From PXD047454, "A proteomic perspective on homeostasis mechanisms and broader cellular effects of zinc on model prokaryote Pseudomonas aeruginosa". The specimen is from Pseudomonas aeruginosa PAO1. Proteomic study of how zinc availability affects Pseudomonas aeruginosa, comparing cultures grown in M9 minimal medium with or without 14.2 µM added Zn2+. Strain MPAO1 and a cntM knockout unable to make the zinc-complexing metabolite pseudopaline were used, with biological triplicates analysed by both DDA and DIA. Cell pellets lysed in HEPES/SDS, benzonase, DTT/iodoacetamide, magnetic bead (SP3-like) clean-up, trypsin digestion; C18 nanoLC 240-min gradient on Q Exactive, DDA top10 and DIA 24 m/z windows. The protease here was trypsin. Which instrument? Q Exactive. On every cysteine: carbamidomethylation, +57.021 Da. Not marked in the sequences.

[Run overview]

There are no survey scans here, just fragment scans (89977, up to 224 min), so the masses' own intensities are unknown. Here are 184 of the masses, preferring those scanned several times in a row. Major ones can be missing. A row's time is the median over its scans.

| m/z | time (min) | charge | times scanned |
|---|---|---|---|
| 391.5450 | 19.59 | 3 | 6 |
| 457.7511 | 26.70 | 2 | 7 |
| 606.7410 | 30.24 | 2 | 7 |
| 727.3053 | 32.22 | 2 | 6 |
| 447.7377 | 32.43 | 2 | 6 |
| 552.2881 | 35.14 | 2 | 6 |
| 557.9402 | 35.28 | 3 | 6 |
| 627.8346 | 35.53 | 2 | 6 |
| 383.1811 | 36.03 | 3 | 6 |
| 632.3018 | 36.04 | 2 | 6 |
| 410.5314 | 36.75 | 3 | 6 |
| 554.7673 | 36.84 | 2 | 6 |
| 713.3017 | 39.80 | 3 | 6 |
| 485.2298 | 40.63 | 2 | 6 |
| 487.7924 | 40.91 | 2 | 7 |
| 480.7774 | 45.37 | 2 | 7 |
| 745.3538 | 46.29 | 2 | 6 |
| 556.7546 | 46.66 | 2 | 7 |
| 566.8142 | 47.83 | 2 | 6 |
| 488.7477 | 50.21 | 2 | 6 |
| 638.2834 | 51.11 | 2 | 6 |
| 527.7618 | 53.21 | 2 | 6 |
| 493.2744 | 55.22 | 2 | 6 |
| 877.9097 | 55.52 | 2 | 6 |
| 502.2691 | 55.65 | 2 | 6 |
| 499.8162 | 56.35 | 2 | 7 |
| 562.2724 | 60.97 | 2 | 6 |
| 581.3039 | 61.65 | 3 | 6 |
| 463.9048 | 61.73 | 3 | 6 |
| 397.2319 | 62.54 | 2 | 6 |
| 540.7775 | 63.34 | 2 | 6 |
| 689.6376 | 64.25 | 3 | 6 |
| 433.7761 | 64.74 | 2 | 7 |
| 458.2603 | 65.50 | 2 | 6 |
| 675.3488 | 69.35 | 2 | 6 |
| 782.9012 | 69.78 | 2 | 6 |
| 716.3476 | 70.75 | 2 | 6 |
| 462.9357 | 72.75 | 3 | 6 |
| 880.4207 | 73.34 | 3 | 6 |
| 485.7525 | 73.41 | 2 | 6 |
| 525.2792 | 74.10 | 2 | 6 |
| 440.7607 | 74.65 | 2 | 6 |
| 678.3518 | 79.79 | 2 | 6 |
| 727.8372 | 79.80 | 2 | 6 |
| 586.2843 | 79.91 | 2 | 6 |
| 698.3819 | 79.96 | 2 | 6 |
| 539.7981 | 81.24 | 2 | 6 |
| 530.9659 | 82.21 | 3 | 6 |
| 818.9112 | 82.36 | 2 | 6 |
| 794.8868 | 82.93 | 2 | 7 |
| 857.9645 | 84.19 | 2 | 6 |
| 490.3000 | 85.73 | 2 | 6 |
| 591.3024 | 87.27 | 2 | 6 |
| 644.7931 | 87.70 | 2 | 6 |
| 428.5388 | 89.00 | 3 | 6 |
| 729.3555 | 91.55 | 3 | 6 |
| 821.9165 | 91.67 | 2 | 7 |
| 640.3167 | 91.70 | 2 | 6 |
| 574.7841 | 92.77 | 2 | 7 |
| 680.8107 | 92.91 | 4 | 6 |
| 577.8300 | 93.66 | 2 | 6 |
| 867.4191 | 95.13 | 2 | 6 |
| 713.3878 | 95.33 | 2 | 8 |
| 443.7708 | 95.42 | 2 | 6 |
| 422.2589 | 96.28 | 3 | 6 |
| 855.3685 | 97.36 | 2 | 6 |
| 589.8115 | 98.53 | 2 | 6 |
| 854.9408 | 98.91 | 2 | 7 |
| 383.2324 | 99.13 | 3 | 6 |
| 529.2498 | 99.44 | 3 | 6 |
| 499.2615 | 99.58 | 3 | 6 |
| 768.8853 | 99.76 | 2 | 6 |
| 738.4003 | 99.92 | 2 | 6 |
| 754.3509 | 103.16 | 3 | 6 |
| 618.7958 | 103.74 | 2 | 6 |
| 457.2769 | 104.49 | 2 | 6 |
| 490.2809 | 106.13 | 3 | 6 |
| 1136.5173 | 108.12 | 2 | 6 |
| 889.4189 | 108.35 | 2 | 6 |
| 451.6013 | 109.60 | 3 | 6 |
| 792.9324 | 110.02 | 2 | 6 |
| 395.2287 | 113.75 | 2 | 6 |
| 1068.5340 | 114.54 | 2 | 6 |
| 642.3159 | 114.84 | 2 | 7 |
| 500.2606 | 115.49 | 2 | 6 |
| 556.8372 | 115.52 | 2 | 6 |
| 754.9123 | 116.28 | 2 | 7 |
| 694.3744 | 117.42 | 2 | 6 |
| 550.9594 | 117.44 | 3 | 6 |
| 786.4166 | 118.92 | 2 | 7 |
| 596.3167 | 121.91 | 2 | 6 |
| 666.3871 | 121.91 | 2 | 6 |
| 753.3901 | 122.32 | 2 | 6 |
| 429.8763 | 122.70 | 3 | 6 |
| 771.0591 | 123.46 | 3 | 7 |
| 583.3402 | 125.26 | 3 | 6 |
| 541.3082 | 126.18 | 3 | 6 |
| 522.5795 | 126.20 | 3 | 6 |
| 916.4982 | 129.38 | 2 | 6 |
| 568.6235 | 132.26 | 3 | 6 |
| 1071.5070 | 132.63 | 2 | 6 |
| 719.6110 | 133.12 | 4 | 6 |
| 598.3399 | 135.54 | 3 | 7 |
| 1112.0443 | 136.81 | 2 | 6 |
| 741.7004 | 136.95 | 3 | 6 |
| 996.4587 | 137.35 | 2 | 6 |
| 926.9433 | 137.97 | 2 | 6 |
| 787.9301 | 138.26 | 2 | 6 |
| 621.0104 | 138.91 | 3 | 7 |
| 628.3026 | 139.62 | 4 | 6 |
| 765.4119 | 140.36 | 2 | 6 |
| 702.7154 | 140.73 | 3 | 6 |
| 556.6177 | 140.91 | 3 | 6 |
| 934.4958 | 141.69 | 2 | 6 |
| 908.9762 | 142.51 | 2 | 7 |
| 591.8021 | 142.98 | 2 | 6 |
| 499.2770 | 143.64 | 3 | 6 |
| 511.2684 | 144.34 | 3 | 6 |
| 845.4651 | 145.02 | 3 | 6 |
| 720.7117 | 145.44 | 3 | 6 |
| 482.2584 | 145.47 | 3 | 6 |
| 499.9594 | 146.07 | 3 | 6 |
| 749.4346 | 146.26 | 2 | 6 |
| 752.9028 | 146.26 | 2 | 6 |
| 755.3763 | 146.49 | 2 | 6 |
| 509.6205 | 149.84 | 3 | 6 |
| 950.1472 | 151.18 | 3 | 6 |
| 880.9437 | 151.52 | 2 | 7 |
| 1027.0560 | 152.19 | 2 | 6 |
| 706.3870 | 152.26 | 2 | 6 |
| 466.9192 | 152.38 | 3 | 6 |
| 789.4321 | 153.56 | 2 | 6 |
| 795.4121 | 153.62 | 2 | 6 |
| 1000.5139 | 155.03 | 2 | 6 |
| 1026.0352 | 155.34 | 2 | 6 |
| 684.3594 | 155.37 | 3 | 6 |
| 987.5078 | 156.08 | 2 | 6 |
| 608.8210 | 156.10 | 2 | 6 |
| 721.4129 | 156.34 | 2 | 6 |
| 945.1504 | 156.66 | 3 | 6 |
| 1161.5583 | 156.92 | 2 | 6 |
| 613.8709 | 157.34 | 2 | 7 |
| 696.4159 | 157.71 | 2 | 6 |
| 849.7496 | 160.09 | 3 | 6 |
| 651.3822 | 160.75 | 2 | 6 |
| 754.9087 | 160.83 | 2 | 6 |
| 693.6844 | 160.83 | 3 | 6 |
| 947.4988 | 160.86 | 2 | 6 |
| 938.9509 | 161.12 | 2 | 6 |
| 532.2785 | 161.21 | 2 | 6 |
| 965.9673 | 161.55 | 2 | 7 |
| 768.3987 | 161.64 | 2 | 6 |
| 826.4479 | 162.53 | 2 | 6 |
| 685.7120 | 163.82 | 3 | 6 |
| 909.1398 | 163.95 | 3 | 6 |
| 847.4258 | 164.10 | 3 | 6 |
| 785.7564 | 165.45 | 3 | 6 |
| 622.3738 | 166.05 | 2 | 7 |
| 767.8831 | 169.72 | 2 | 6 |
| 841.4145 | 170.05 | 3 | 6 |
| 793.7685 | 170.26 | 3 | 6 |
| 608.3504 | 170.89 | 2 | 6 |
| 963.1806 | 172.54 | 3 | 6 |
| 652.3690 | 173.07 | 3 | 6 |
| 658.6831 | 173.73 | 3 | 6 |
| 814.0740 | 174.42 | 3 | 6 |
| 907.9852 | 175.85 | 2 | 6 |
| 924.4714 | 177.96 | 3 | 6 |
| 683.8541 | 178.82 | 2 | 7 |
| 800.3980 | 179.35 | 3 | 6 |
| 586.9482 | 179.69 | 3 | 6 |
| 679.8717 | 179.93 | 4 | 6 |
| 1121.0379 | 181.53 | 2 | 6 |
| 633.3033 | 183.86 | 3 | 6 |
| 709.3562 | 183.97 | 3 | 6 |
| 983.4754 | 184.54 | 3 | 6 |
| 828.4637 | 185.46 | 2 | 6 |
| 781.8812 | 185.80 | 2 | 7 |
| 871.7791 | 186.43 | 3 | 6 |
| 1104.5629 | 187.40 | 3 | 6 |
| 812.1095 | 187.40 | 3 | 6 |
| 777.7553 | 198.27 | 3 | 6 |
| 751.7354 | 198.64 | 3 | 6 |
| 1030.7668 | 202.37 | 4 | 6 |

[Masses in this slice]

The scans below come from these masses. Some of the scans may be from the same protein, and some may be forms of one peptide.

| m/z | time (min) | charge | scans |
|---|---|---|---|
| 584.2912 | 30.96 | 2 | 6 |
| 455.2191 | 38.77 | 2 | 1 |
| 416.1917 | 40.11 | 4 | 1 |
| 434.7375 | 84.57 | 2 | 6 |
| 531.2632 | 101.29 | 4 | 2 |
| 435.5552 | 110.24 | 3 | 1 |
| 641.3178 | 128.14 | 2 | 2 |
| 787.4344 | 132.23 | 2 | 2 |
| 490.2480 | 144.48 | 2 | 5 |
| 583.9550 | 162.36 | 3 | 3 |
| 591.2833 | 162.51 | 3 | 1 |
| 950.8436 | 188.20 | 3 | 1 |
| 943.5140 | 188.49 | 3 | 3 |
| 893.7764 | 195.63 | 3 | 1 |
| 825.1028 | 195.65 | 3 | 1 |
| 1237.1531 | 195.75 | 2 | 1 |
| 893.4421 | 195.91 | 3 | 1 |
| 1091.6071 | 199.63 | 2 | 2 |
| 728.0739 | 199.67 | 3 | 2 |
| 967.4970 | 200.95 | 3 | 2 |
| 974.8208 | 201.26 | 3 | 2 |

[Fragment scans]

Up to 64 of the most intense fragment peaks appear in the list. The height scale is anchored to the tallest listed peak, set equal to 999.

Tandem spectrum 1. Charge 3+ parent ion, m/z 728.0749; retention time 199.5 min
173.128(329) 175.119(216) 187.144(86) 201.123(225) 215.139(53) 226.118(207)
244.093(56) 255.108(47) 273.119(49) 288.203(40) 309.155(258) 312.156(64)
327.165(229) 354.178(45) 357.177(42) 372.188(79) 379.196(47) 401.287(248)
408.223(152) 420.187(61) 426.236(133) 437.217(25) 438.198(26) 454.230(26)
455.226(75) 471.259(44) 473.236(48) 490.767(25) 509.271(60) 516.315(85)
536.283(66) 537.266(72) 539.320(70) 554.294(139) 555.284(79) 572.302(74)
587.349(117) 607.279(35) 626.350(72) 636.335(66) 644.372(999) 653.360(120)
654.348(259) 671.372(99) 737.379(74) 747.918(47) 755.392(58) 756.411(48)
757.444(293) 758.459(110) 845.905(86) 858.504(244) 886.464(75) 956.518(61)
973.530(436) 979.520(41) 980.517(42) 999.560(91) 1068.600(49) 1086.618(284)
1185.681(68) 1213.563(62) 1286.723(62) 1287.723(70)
Candidates: {"SLGNTVVPQTVIDTLGADILR": "very high"}
Protein: Isoleucine--tRNA ligase (ileS, Q9HVM4)
Peak labels:
m/z 644.372: y6
m/z 973.530: y9
m/z 173.128: a2
m/z 1086.618: y10
m/z 654.348: b7-NH3
m/z 309.155: int. PQT-H2O
m/z 401.287: y3
m/z 858.504: y8
m/z 327.165: int. PQT
m/z 201.123: b2
m/z 175.119: y1
m/z 226.118: int. PQ
m/z 554.294: b6-H2O
m/z 426.236: int. VPQT
m/z 653.360: b7-H2O
m/z 587.349: y5
m/z 671.372: b7
m/z 187.144: int. TL-CO
m/z 516.315: y4
m/z 372.188: b4
m/z 455.226: b5-H2O
m/z 572.302: b6
m/z 539.320: int. PQTVI
m/z 1287.723: y12 iso1
m/z 1185.681: y11
m/z 1286.723: y12
m/z 244.093: int. GAD
m/z 215.139: int. TL
m/z 1068.600: y10-H2O
m/z 273.119: int. GNT
m/z 473.236: b5
m/z 255.108: int. GNT-H2O
m/z 747.918: y14-NH3++
m/z 354.178: b4-H2O
m/z 980.517: b10-H2O iso1
m/z 357.177: int. LGAD
m/z 979.520: b10-H2O
m/z 288.203: y2

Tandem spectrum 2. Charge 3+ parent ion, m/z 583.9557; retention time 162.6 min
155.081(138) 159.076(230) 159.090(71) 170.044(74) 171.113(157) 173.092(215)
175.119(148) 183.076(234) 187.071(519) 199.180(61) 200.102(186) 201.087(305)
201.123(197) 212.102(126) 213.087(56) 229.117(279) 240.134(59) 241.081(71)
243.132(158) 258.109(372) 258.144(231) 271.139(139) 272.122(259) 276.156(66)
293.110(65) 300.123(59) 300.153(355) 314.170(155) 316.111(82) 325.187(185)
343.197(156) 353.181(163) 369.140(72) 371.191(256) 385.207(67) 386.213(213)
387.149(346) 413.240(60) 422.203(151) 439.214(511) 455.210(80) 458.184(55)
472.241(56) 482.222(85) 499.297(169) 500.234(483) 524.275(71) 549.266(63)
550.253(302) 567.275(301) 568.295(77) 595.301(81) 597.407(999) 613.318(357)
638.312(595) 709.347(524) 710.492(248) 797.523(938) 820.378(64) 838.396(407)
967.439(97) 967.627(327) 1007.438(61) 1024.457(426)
Candidates: {"LDAAELLGEEAAQYEK": "very high"}
Protein: Isoleucine--tRNA ligase (ileS, Q9HVM4)
Peak labels:
m/z 638.312: y5
m/z 709.347: y6
m/z 187.071: int. DA
m/z 439.214: y3
m/z 500.234: b5
m/z 1024.457: y9
m/z 838.396: y7
m/z 258.109: int. DAA
m/z 613.318: b6
m/z 300.153: b3
m/z 387.149: int. DAAE
m/z 201.087: int. AE
m/z 550.253: y4-NH3
m/z 567.275: y4
m/z 229.117: b2
m/z 272.122: int. AAE
m/z 371.191: b4
m/z 183.076: int. AE-H2O
m/z 258.144: y2-H2O
m/z 159.076: int. DA-CO
m/z 173.092: int. AE-CO
m/z 201.123: a2
m/z 200.102: int. AQ
m/z 353.181: b4-H2O
m/z 243.132: int. EL
m/z 171.113: int. LG
m/z 343.197: a4
m/z 314.170: int. AEL
m/z 271.139: int. AAQ
m/z 967.439: y8
m/z 482.222: b5-H2O
m/z 316.111: int. GEE
m/z 595.301: b6-H2O
m/z 385.207: int. AAEL
m/z 276.156: y2
m/z 293.110: int. YE
m/z 820.378: y7-H2O
m/z 549.266: y4-H2O
m/z 1007.438: y9-NH3
m/z 413.240: int. ELLG
m/z 472.241: a5

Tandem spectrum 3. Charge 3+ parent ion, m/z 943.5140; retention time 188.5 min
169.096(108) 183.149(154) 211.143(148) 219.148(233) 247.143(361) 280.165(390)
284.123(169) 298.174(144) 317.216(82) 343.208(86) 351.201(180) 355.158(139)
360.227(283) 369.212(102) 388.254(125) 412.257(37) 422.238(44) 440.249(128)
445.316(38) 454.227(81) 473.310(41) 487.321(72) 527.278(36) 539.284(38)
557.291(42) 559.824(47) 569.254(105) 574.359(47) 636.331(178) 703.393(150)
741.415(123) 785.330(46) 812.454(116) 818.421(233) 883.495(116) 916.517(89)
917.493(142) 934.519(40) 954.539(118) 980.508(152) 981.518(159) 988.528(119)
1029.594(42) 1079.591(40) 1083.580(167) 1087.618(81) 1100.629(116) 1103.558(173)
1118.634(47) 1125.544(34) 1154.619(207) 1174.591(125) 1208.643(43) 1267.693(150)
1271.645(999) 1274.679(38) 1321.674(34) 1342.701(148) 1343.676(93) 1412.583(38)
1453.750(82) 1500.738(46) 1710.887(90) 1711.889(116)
Candidates: {"FVLITSTATLAPLSAAPADAVDSEVAGLK": "moderate", "FVLITSTATLAPLASAPADAVDSEVAGLK": "very low"}
More than one sequence is compatible with the scan.
Protein: Isoleucine--tRNA ligase (ileS, Q9HVM4), if the peptide is right
Peak labels, taking the likeliest candidate:
m/z 1271.645: y13
m/z 280.165: int. PLS-H2O
m/z 247.143: b2
m/z 360.227: b3
m/z 219.148: a2
m/z 818.421: y8
m/z 636.331: y13++
m/z 1103.558: y11
m/z 284.123: int. PAD
m/z 183.149: int. PL-CO
m/z 703.393: y7
m/z 211.143: int. PL
m/z 298.174: int. PLS
m/z 917.493: y9
m/z 355.158: int. APAD
m/z 440.249: int. PLSAA
m/z 1174.591: y12
m/z 388.254: y4
m/z 988.528: y10
m/z 1711.889: y18 iso1
m/z 1100.629: b11-H2O
m/z 169.096: int. AP
m/z 569.254: int. PADAVD
m/z 369.212: int. APLS
m/z 1710.887: y18
m/z 916.517: b9-H2O
m/z 317.216: y3
m/z 454.227: int. PADAV
m/z 487.321: y5
m/z 1118.634: b11
m/z 574.359: b5
m/z 1500.738: y16
m/z 1029.594: b10-H2O
m/z 473.310: b4
m/z 934.519: b9
m/z 445.316: a4

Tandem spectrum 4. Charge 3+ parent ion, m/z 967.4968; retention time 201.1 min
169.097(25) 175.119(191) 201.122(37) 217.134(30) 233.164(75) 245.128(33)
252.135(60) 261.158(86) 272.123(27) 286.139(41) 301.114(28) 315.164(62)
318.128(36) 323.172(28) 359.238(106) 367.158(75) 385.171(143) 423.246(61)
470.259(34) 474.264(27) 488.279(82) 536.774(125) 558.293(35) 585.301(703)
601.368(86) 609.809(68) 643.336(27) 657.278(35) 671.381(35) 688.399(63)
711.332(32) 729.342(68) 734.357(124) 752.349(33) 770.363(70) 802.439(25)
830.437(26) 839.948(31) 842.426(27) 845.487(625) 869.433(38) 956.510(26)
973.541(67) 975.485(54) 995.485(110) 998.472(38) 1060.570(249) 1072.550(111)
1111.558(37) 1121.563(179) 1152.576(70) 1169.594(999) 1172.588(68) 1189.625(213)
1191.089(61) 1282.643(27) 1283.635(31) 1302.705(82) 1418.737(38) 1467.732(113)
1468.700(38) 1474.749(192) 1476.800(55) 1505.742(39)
Candidates: {"FLLSNLNGFDPATDLLPPQEMLALDR": "high"}
Protein: Isoleucine--tRNA ligase (ileS, Q9HVM4)
Peak labels:
m/z 1169.594: y10
m/z 585.301: y10++
m/z 175.119: y1
m/z 1121.563: b10
m/z 385.171: int. DPAT
m/z 536.774: y9++
m/z 1072.550: y9
m/z 261.158: b2
m/z 233.164: a2
m/z 1152.576: y10-NH3
m/z 688.399: b6
m/z 315.164: int. LSN
m/z 975.485: y8
m/z 201.122: int. LS
m/z 671.381: b6-NH3
m/z 558.293: b5-NH3
m/z 323.172: int. PPQ
m/z 474.264: y4
m/z 169.097: int. PA
m/z 802.439: b7
Likely interfering peptide: GAGDADVALVEIGGTVGDIESQPFLEAIR, charge 3, m/z 967.16; its peaks: b4 301.114, y3 359.238, y4 488.279, y5 601.368, b8 657.278, b9 770.363, y7 845.487, b10 869.433, y8 973.541, b11 998.472, y9 1060.570, b12 1111.558, y11 1302.705, y13 1474.749

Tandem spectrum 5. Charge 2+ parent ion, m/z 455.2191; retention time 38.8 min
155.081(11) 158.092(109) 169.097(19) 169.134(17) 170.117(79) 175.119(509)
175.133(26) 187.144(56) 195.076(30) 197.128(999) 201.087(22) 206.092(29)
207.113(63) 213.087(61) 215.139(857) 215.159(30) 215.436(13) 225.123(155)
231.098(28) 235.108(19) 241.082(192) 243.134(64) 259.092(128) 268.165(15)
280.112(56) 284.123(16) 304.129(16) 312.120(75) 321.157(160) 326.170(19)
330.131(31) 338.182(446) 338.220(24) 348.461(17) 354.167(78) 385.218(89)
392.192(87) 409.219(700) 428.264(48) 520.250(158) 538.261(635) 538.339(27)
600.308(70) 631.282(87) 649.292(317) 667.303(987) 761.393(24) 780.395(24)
Candidates: {"EIEEAYR": "very high"}
Protein: Isoleucine--tRNA ligase (ileS, Q9HVM4)
Peak labels:
m/z 667.303: y5
m/z 215.139: a2
m/z 409.219: y3
m/z 538.261: y4
m/z 175.119: y1
m/z 338.182: y2
m/z 649.292: y5-H2O
m/z 241.082: int. EE-H2O
m/z 321.157: y2-NH3
m/z 520.250: y4-H2O
m/z 225.123: b2-H2O
m/z 259.092: int. EE
m/z 158.092: y1-NH3
m/z 392.192: y3-NH3
m/z 354.167: b3-H2O
m/z 312.120: int. EEA-H2O
m/z 243.134: b2
m/z 207.113: int. AY-CO
m/z 330.131: int. EEA
m/z 231.098: int. EE-CO
m/z 780.395: y6
m/z 201.087: int. EA
m/z 235.108: int. AY

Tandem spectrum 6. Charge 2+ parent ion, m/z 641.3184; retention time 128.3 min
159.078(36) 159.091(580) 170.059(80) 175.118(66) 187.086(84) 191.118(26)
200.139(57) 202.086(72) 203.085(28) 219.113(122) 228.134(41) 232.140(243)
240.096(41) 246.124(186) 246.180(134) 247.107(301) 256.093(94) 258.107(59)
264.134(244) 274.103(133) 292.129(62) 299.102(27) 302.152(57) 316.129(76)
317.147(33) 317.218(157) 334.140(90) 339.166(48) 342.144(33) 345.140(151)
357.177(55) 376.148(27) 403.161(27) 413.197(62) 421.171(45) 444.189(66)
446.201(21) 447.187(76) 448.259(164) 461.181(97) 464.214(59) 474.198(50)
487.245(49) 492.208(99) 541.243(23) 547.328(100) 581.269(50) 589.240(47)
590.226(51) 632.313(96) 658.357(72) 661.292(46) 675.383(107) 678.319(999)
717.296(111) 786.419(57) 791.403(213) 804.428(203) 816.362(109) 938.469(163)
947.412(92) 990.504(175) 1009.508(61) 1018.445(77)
Candidates: {"QYWEQVMAVK": "very high"}
Protein: Isoleucine--tRNA ligase (ileS, Q9HVM4)
Peak labels:
m/z 159.091: imm. W
m/z 264.134: a2
m/z 804.428: y7
m/z 990.504: y8
m/z 448.259: y4
m/z 317.218: y3
m/z 246.180: y2
m/z 717.296: b5-H2O
m/z 816.362: b6-H2O
m/z 675.383: y6
m/z 547.328: y5
m/z 461.181: b3-NH3
m/z 632.313: prec-H2O++
m/z 947.412: b7-H2O
m/z 1018.445: b8-H2O
m/z 658.357: y6-NH3
m/z 444.189: int. WEQ
m/z 292.129: b2
m/z 786.419: y7-H2O
m/z 302.152: int. VMA
m/z 357.177: int. EQV
m/z 590.226: b4-NH3
m/z 487.245: y8-NH3++
m/z 339.166: int. EQV-H2O
m/z 589.240: b4-H2O

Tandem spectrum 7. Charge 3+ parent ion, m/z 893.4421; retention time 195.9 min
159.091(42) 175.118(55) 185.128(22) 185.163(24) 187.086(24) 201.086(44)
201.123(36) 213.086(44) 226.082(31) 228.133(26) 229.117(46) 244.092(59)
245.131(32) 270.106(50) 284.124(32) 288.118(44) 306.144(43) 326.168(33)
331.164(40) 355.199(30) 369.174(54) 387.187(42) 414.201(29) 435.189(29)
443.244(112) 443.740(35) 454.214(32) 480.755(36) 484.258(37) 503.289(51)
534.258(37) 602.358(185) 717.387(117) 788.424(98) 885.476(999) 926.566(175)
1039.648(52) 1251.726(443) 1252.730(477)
Candidates: {"AESVMLATWYDGLNELPADVTLNR": "high"}
Protein: Isoleucine--tRNA ligase (ileS, Q9HVM4)
Peak labels:
m/z 885.476: y8
m/z 602.358: y5
m/z 717.387: y6
m/z 443.244: y8++
m/z 788.424: y7
m/z 244.092: int. NE
m/z 175.118: y1
m/z 369.174: b4-H2O
m/z 503.289: y4
m/z 270.106: b3-H2O
m/z 288.118: b3
m/z 201.086: b2
m/z 387.187: b4
m/z 159.091: imm. W
m/z 201.123: int. VT
m/z 284.124: int. PAD
m/z 245.131: int. ML
m/z 226.082: int. NE-H2O
m/z 228.133: int. LN
m/z 185.128: int. LA
Likely interfering peptide: VETGFPDLPILEVSLR, charge 2, m/z 892.99; its peaks: b2 229.117, b5 534.258, y8 926.566, y9 1039.648, y11 1251.726

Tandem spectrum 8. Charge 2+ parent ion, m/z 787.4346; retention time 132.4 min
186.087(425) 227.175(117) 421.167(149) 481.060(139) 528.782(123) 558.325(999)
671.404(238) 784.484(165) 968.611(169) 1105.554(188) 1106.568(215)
Candidates: {"GQYEQAILLPNSLK": "high"}
Protein: lipopolysaccharide heptosyltransferase II (waaF, G3XD35)
Peak labels:
m/z 558.325: y5
m/z 186.087: b2
m/z 671.404: y6
m/z 968.611: y9
m/z 784.484: y7
m/z 227.175: int. IL

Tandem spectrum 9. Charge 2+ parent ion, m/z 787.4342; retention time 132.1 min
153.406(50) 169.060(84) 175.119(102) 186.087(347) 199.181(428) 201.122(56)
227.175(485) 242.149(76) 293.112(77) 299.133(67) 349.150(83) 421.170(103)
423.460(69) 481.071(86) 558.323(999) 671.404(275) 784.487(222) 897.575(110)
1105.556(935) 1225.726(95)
Same precursor as scan 8 and at about the same time. The peaks in common include that scan's b2, y5, y6 and y7.
Candidates: {"GQYEQAILLPNSLK": "high"}
Protein: lipopolysaccharide heptosyltransferase II (waaF, G3XD35)
Peak labels:
m/z 558.323: y5
m/z 227.175: int. IL
m/z 199.181: int. IL-CO
m/z 186.087: b2
m/z 671.404: y6
m/z 784.487: y7
m/z 897.575: y8
m/z 421.170: int. QYE
m/z 169.060: b2-NH3
m/z 349.150: b3
m/z 293.112: int. YE
m/z 299.133: int. PNS
m/z 201.122: int. SL

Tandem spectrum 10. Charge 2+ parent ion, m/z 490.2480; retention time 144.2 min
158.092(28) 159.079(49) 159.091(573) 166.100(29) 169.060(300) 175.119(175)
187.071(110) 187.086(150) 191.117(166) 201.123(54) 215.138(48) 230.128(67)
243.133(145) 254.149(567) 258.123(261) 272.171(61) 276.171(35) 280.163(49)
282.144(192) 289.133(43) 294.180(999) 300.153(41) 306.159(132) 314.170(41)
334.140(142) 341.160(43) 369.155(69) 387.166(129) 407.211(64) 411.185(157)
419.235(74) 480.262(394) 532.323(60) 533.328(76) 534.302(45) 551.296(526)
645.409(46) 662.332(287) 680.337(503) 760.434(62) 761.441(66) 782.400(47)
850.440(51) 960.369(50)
Candidates: {"EGIEAWFK": "very high"}
Protein: Isoleucine--tRNA ligase (ileS, Q9HVM4)
Peak labels:
m/z 294.180: y2
m/z 159.091: imm. W
m/z 551.296: y4
m/z 680.337: y5
m/z 480.262: y3
m/z 169.060: b2-H2O
m/z 662.332: y5-H2O
m/z 258.123: int. AW
m/z 282.144: b3-H2O
m/z 411.185: b4-H2O
m/z 243.133: int. IE
m/z 387.166: int. EAW
m/z 187.071: b2
m/z 369.155: int. EAW-H2O
m/z 230.128: int. AW-CO
m/z 850.440: y7
m/z 215.138: int. IE-CO
m/z 300.153: b3
m/z 314.170: int. IEA
m/z 276.171: y2-H2O

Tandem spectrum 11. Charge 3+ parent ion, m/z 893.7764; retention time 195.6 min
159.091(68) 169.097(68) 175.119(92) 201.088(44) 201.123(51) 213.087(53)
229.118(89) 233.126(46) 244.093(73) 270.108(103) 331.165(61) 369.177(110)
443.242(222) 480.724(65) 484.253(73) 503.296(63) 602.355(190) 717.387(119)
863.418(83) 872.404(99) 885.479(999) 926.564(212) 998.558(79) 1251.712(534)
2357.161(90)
Candidates: {"AESVMLATWYDGLNELPADVTLNR picked at isotope +1": "high"}
Protein: Isoleucine--tRNA ligase (ileS, Q9HVM4)
Peak labels:
m/z 885.479: y8
m/z 443.242: y8++
m/z 602.355: y5
m/z 717.387: y6
m/z 369.177: b4-H2O
m/z 270.108: b3-H2O
m/z 175.119: y1
m/z 998.558: y9
m/z 244.093: int. NE
m/z 169.097: int. PA
m/z 159.091: imm. W
m/z 503.296: y4
m/z 201.123: int. VT
m/z 201.088: b2

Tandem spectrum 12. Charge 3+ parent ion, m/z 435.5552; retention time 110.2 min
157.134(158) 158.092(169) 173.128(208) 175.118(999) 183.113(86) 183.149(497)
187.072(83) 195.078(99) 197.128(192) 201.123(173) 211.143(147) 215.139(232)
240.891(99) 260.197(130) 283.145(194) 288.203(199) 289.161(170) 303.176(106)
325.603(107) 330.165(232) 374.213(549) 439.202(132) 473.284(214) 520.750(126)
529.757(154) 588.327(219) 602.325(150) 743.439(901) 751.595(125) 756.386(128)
Candidates: {"TVELMEEVAQR": "very high"}
Protein: Isoleucine--tRNA ligase (ileS, Q9HVM4)
Peak labels:
m/z 175.118: y1
m/z 374.213: y3
m/z 330.165: b3
m/z 473.284: y4
m/z 173.128: a2
m/z 201.123: b2
m/z 158.092: y1-NH3
m/z 602.325: y5
m/z 303.176: y2
m/z 183.113: b2-H2O

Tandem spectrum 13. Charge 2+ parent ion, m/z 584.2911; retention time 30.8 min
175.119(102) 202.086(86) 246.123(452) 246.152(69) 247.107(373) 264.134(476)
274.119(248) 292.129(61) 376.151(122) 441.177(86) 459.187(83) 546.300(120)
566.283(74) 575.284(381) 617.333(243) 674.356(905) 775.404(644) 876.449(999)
Candidates: {"QYTTGANSVAR": "very high"}
Protein: Isoleucine--tRNA ligase (ileS, Q9HVM4)
Peak labels:
m/z 876.449: y9
m/z 674.356: y7
m/z 775.404: y8
m/z 264.134: a2
m/z 575.284: prec-H2O++
m/z 274.119: b2-H2O
m/z 617.333: y6
m/z 376.151: b3-NH3
m/z 546.300: y5
m/z 175.119: y1
m/z 246.152: y2
m/z 292.129: b2

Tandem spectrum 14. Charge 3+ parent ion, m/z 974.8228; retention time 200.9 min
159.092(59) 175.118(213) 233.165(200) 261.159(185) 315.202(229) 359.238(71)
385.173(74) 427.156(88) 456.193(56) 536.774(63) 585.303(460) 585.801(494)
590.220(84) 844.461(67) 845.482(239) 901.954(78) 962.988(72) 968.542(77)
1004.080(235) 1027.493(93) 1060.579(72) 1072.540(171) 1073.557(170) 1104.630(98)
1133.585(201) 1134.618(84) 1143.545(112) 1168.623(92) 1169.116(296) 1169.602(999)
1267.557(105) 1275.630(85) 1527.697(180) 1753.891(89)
Candidates: {"FLLSNLNGFDPATDLLPPQEMLALDR with a sodium ion in place of a proton (+21.982 Da); the site is not settled": "low"}
Protein: Isoleucine--tRNA ligase (ileS, Q9HVM4), if the peptide is right
Peak labels:
m/z 1169.602: y10
m/z 585.801: y10++ iso1
m/z 585.303: y10++
m/z 175.118: y1
m/z 233.165: a2
m/z 261.159: b2
m/z 1527.697: b14
m/z 1072.540: y9
m/z 1143.545: b10
m/z 1753.891: b16
m/z 385.173: int. PATD
m/z 536.774: y9++

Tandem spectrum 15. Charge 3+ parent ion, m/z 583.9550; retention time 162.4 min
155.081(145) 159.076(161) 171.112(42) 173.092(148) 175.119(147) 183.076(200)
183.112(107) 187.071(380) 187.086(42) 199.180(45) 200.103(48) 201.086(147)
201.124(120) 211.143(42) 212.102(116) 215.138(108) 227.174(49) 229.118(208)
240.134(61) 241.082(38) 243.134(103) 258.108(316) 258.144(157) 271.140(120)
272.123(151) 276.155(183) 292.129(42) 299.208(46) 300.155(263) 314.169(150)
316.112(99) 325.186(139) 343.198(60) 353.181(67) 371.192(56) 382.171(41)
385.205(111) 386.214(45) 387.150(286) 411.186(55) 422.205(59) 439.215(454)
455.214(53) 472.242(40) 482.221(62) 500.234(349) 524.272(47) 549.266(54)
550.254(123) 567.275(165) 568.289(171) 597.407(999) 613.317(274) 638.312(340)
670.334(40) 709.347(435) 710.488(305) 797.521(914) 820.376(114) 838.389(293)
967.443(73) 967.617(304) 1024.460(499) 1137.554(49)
Same precursor as scan 2 and at about the same time. Shared peaks include scan 2's y2, y3, y4, y5, y6, y7, y8 and y9.
Candidates: {"LDAAELLGEEAAQYEK": "very high"}
Protein: Isoleucine--tRNA ligase (ileS, Q9HVM4)
Peak labels:
m/z 1024.460: y9
m/z 439.215: y3
m/z 709.347: y6
m/z 500.234: b5
m/z 638.312: y5
m/z 258.108: int. DAA
m/z 838.389: y7
m/z 387.150: int. DAAE
m/z 613.317: b6
m/z 300.155: b3
m/z 229.118: b2
m/z 276.155: y2
m/z 567.275: y4
m/z 258.144: y2-H2O
m/z 272.123: int. AAE
m/z 314.169: int. AEL
m/z 550.254: y4-NH3
m/z 271.140: int. AAQ
m/z 201.124: a2
m/z 820.376: y7-H2O
m/z 385.205: int. AAEL
m/z 316.112: int. GEE
m/z 967.443: y8
m/z 353.181: b4-H2O
m/z 482.221: b5-H2O
m/z 343.198: a4
m/z 371.192: b4
m/z 411.186: y7-NH3++
m/z 549.266: y4-H2O
m/z 1137.554: y10
m/z 472.242: a5

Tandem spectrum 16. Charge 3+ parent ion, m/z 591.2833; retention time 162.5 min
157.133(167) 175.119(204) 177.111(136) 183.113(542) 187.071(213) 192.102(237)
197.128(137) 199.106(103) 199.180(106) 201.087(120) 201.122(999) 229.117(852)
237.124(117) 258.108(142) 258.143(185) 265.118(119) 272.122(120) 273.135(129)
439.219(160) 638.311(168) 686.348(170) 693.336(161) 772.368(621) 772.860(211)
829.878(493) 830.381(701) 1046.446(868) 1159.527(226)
Candidates: {"LDAAELLGEEAAQYEK with a sodium ion in place of a proton (+21.982 Da); the site is not settled": "low"}
Protein: Isoleucine--tRNA ligase (ileS, Q9HVM4), if the peptide is right
Peak labels:
m/z 201.122: a2
m/z 1046.446: y9
m/z 229.117: b2
m/z 830.381: y15++ iso1
m/z 772.368: y14++
m/z 829.878: y15++
m/z 1159.527: y10
m/z 187.071: int. DA
m/z 258.143: y2-H2O
m/z 638.311: y5
m/z 439.219: y3
m/z 258.108: int. DAA
m/z 272.122: int. AAE
m/z 201.087: int. AE

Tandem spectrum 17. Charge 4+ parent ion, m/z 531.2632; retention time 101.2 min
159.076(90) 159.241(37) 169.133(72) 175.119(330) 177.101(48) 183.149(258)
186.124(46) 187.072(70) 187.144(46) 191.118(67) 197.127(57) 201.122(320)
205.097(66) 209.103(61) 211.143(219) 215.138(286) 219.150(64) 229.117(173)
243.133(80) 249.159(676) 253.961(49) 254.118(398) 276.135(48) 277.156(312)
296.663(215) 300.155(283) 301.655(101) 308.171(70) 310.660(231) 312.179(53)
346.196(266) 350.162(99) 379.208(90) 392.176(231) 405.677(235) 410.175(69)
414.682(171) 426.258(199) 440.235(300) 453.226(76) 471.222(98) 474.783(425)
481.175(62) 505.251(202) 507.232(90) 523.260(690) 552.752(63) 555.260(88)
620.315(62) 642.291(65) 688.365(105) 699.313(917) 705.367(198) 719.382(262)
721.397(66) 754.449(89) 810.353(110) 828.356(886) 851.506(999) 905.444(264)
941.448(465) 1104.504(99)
Candidates: {"IGHASGPVADLYLEGSDQHR": "very high"}
Protein: Isoleucine--tRNA ligase (ileS, Q9HVM4)
Peak labels:
m/z 699.313: y6
m/z 828.356: y7
m/z 523.260: b6
m/z 249.159: int. LY-CO
m/z 941.448: y8
m/z 175.119: y1
m/z 201.122: int. DL-CO
m/z 277.156: int. LY
m/z 440.235: y3
m/z 215.138: int. LE-CO
m/z 300.155: int. ADL
m/z 905.444: b10
m/z 719.382: b8
m/z 405.677: y7-H2O++
m/z 310.660: b7++
m/z 505.251: b6-H2O
m/z 229.117: int. DL
m/z 414.682: y7++
m/z 810.353: y7-H2O
m/z 301.655: b7-H2O++
m/z 350.162: y6++
m/z 1104.504: y9
m/z 471.222: y8++
m/z 379.208: b4
m/z 159.076: int. AS
m/z 555.260: y4
m/z 243.133: int. LE
m/z 453.226: b10++
m/z 169.133: int. PV-CO
m/z 187.072: int. AD
m/z 308.171: b3
m/z 642.291: y5
m/z 552.752: y9++
m/z 620.315: b7
m/z 209.103: int. HA
m/z 197.127: int. PV
m/z 312.179: y2

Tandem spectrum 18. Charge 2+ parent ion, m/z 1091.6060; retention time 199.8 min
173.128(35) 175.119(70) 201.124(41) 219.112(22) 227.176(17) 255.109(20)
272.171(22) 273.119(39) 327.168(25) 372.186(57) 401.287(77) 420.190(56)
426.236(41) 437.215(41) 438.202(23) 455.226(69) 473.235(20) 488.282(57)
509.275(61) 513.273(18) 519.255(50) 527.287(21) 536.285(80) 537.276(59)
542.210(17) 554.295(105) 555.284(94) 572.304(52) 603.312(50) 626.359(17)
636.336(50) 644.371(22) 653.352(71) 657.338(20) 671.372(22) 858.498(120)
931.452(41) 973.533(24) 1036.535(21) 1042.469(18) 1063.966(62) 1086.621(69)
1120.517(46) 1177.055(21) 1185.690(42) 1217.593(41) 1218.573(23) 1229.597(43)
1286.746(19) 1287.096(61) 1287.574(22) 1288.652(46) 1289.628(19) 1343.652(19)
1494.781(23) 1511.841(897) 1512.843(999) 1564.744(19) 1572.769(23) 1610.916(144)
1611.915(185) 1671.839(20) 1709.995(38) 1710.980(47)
The same neutral mass as scan 1, in a different charge state and at about the same time. Recurring here: that scan's y1, y3, y6, y8, y9, y10, y11 and y12.
Candidates: {"SLGNTVVPQTVIDTLGADILR": "very high"}
Protein: Isoleucine--tRNA ligase (ileS, Q9HVM4)
Peak labels:
m/z 1512.843: y14 iso1
m/z 1511.841: y14
m/z 1611.915: y15 iso1
m/z 1610.916: y15
m/z 858.498: y8
m/z 554.295: b6-H2O
m/z 555.284: b6-NH3
m/z 401.287: y3
m/z 653.352: b7-H2O
m/z 175.119: y1
m/z 1086.621: y10
m/z 455.226: b5-H2O
m/z 372.186: b4
m/z 572.304: b6
m/z 1185.690: y11
m/z 201.124: b2
m/z 426.236: int. VPQT
m/z 273.119: int. GNT
m/z 1709.995: y16
m/z 173.128: a2
m/z 327.168: int. PQT
m/z 973.533: y9
m/z 644.371: y6
m/z 671.372: b7
m/z 255.109: int. GNT-H2O
m/z 473.235: b5
m/z 1286.746: y12
m/z 626.359: y6-H2O
m/z 227.176: int. IL

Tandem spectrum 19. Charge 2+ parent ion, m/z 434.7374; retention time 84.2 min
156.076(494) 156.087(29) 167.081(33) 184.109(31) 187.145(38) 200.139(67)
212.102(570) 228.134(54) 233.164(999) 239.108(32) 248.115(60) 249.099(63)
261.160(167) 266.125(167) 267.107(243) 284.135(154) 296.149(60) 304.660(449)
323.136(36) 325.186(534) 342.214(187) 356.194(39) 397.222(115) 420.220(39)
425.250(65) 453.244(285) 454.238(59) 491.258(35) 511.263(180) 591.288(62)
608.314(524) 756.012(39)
Candidates: no peptide assigned

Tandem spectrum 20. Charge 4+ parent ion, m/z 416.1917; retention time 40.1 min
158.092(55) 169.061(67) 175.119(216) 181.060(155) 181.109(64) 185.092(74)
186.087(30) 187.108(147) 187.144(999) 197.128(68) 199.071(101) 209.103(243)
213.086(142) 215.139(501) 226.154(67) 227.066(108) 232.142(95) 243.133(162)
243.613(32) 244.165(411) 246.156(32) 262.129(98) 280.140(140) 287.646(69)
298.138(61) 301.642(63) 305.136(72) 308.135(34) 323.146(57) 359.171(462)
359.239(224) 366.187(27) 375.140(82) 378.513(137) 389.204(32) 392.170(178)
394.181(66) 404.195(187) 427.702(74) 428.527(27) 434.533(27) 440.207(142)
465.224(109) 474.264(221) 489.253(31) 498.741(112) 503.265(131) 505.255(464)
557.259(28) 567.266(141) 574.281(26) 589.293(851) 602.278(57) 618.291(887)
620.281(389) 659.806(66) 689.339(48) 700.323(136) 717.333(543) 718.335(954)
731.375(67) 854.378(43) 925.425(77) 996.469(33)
Candidates: {"EDVGQHAAHPDLCGR": "very high"}
Protein: Isoleucine--tRNA ligase (ileS, Q9HVM4)
Peak labels:
m/z 717.333: y6
m/z 505.255: y4
m/z 359.171: y6++
m/z 620.281: y5
m/z 175.119: y1
m/z 392.170: y3
m/z 440.207: y12+++
m/z 567.266: y10++
m/z 280.140: int. HAA
m/z 378.513: y10+++
m/z 498.741: y9++
m/z 227.066: b2-H2O
m/z 232.142: y2
m/z 375.140: y3-NH3
m/z 925.425: y8
m/z 427.702: y7++
m/z 394.181: int. GQHA
m/z 659.806: y12++
m/z 301.642: y5-H2O++
m/z 323.146: int. GQH
m/z 158.092: y1-NH3
m/z 996.469: y9
Likely interfering peptide: IEDDLAR, charge 2, m/z 416.21; its peaks: b2 243.133, y2 246.156, y3 359.239, y4 474.264, y5 589.293, y6 718.335

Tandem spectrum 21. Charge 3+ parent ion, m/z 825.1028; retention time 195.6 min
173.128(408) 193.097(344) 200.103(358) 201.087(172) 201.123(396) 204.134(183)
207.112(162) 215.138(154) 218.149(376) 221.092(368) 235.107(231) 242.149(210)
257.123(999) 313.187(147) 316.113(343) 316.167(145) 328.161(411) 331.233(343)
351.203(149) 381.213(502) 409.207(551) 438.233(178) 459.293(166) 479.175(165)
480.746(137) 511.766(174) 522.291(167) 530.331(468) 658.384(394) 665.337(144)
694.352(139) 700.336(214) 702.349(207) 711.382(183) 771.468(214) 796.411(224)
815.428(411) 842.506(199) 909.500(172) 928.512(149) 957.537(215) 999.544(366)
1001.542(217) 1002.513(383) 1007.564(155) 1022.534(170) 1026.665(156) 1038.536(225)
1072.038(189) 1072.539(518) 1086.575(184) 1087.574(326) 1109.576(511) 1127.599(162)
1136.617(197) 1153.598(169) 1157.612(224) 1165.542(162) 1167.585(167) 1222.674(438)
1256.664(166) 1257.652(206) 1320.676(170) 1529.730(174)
Candidates: {"AVGGNLQAEVTLYAEDALQAQLAK": "very high"}
Protein: Isoleucine--tRNA ligase (ileS, Q9HVM4)
Peak labels:
m/z 530.331: y5
m/z 328.161: int. QAQ
m/z 201.123: y2-NH3
m/z 658.384: y6
m/z 218.149: y2
m/z 316.113: int. AED
m/z 331.233: y3
m/z 1157.612: y11
m/z 957.537: y9
m/z 771.468: y7
m/z 842.506: y8
m/z 1086.575: y10
m/z 711.382: b8
m/z 1022.534: b11-H2O
m/z 1320.676: y12
m/z 459.293: y4
m/z 479.175: int. YAED
m/z 313.187: int. LQA
m/z 694.352: b8-NH3

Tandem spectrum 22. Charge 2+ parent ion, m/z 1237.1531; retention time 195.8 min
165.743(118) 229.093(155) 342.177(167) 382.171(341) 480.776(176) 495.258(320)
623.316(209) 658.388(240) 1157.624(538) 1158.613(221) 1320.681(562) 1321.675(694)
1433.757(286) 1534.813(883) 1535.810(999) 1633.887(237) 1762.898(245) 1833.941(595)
The same neutral mass as scan 21, at another charge and at about the same time. The peaks in common include scan 21's y6, y11 and y12.
Candidates: {"AVGGNLQAEVTLYAEDALQAQLAK": "high"}
Protein: Isoleucine--tRNA ligase (ileS, Q9HVM4)
Peak labels:
m/z 1535.810: y14 iso1
m/z 1534.813: y14
m/z 1321.675: y12 iso1
m/z 1833.941: y17
m/z 1320.681: y12
m/z 1157.624: y11
m/z 382.171: b5-NH3
m/z 495.258: b6-NH3
m/z 1433.757: y13
m/z 1762.898: y16
m/z 658.388: y6
m/z 1633.887: y15
m/z 623.316: b7-NH3
m/z 342.177: int. GGNL
m/z 229.093: int. GGN

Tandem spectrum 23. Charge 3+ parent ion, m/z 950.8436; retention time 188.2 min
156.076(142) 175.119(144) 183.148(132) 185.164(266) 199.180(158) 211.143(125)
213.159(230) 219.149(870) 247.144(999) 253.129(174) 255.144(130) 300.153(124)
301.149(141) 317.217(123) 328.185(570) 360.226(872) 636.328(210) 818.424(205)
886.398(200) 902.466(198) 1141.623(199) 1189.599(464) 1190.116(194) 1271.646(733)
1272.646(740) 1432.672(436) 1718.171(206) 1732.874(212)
Candidates: unassigned

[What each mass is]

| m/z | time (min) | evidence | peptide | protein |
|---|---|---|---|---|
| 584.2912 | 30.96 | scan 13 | QYTTGANSVAR | ileS |
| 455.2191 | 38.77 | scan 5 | EIEEAYR | ileS |
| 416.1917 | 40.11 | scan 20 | EDVGQHAAHPDLCGR | ileS |
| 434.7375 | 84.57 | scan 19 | not assigned | - |
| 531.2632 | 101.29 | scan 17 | IGHASGPVADLYLEGSDQHR | ileS |
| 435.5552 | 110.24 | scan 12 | TVELMEEVAQR | ileS |
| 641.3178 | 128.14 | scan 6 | QYWEQVMAVK | ileS |
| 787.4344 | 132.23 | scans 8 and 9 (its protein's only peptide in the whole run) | GQYEQAILLPNSLK | waaF (rests on one peptide) |
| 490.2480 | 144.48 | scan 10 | EGIEAWFK | ileS |
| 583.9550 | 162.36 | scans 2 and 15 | LDAAELLGEEAAQYEK | ileS |
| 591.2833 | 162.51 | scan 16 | LDAAELLGEEAAQYEK, carrying a sodium ion in place of a proton (+21.982 Da) at an undetermined site (only a guess) | ileS, if the peptide is right |
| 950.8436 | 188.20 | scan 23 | not assigned | - |
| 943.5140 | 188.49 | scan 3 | FVLITSTATLAPLSAAPADAVDSEVAGLK (uncertain) | ileS, if the peptide is right |
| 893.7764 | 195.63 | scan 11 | AESVMLATWYDGLNELPADVTLNR picked at isotope +1 | ileS |
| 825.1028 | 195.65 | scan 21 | AVGGNLQAEVTLYAEDALQAQLAK | ileS |
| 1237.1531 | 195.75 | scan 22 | AVGGNLQAEVTLYAEDALQAQLAK | ileS |
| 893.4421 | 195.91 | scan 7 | AESVMLATWYDGLNELPADVTLNR | ileS |
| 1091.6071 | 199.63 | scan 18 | SLGNTVVPQTVIDTLGADILR | ileS |
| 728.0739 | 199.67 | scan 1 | SLGNTVVPQTVIDTLGADILR | ileS |
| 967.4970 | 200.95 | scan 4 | FLLSNLNGFDPATDLLPPQEMLALDR | ileS |
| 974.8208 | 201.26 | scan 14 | FLLSNLNGFDPATDLLPPQEMLALDR with a sodium ion in place of a proton (+21.982 Da) (unlocalised) (only a guess) | ileS, if the peptide is right |

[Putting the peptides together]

- Scans 1, 2, 4, 5, 6, 7, 10, 11, 12, 13, 15, 17, 18, 20, 21 and 22: 12 peptides of Isoleucine--tRNA ligase (ileS, Q9HVM4). These scans cover residues 492-502, 506-529, 554-573, 612-632, 667-692, 704-710, 741-751, 789-822, 837-860 and 914-928 of its 943 residues. Scans 3, 14 and 16 may belong here too.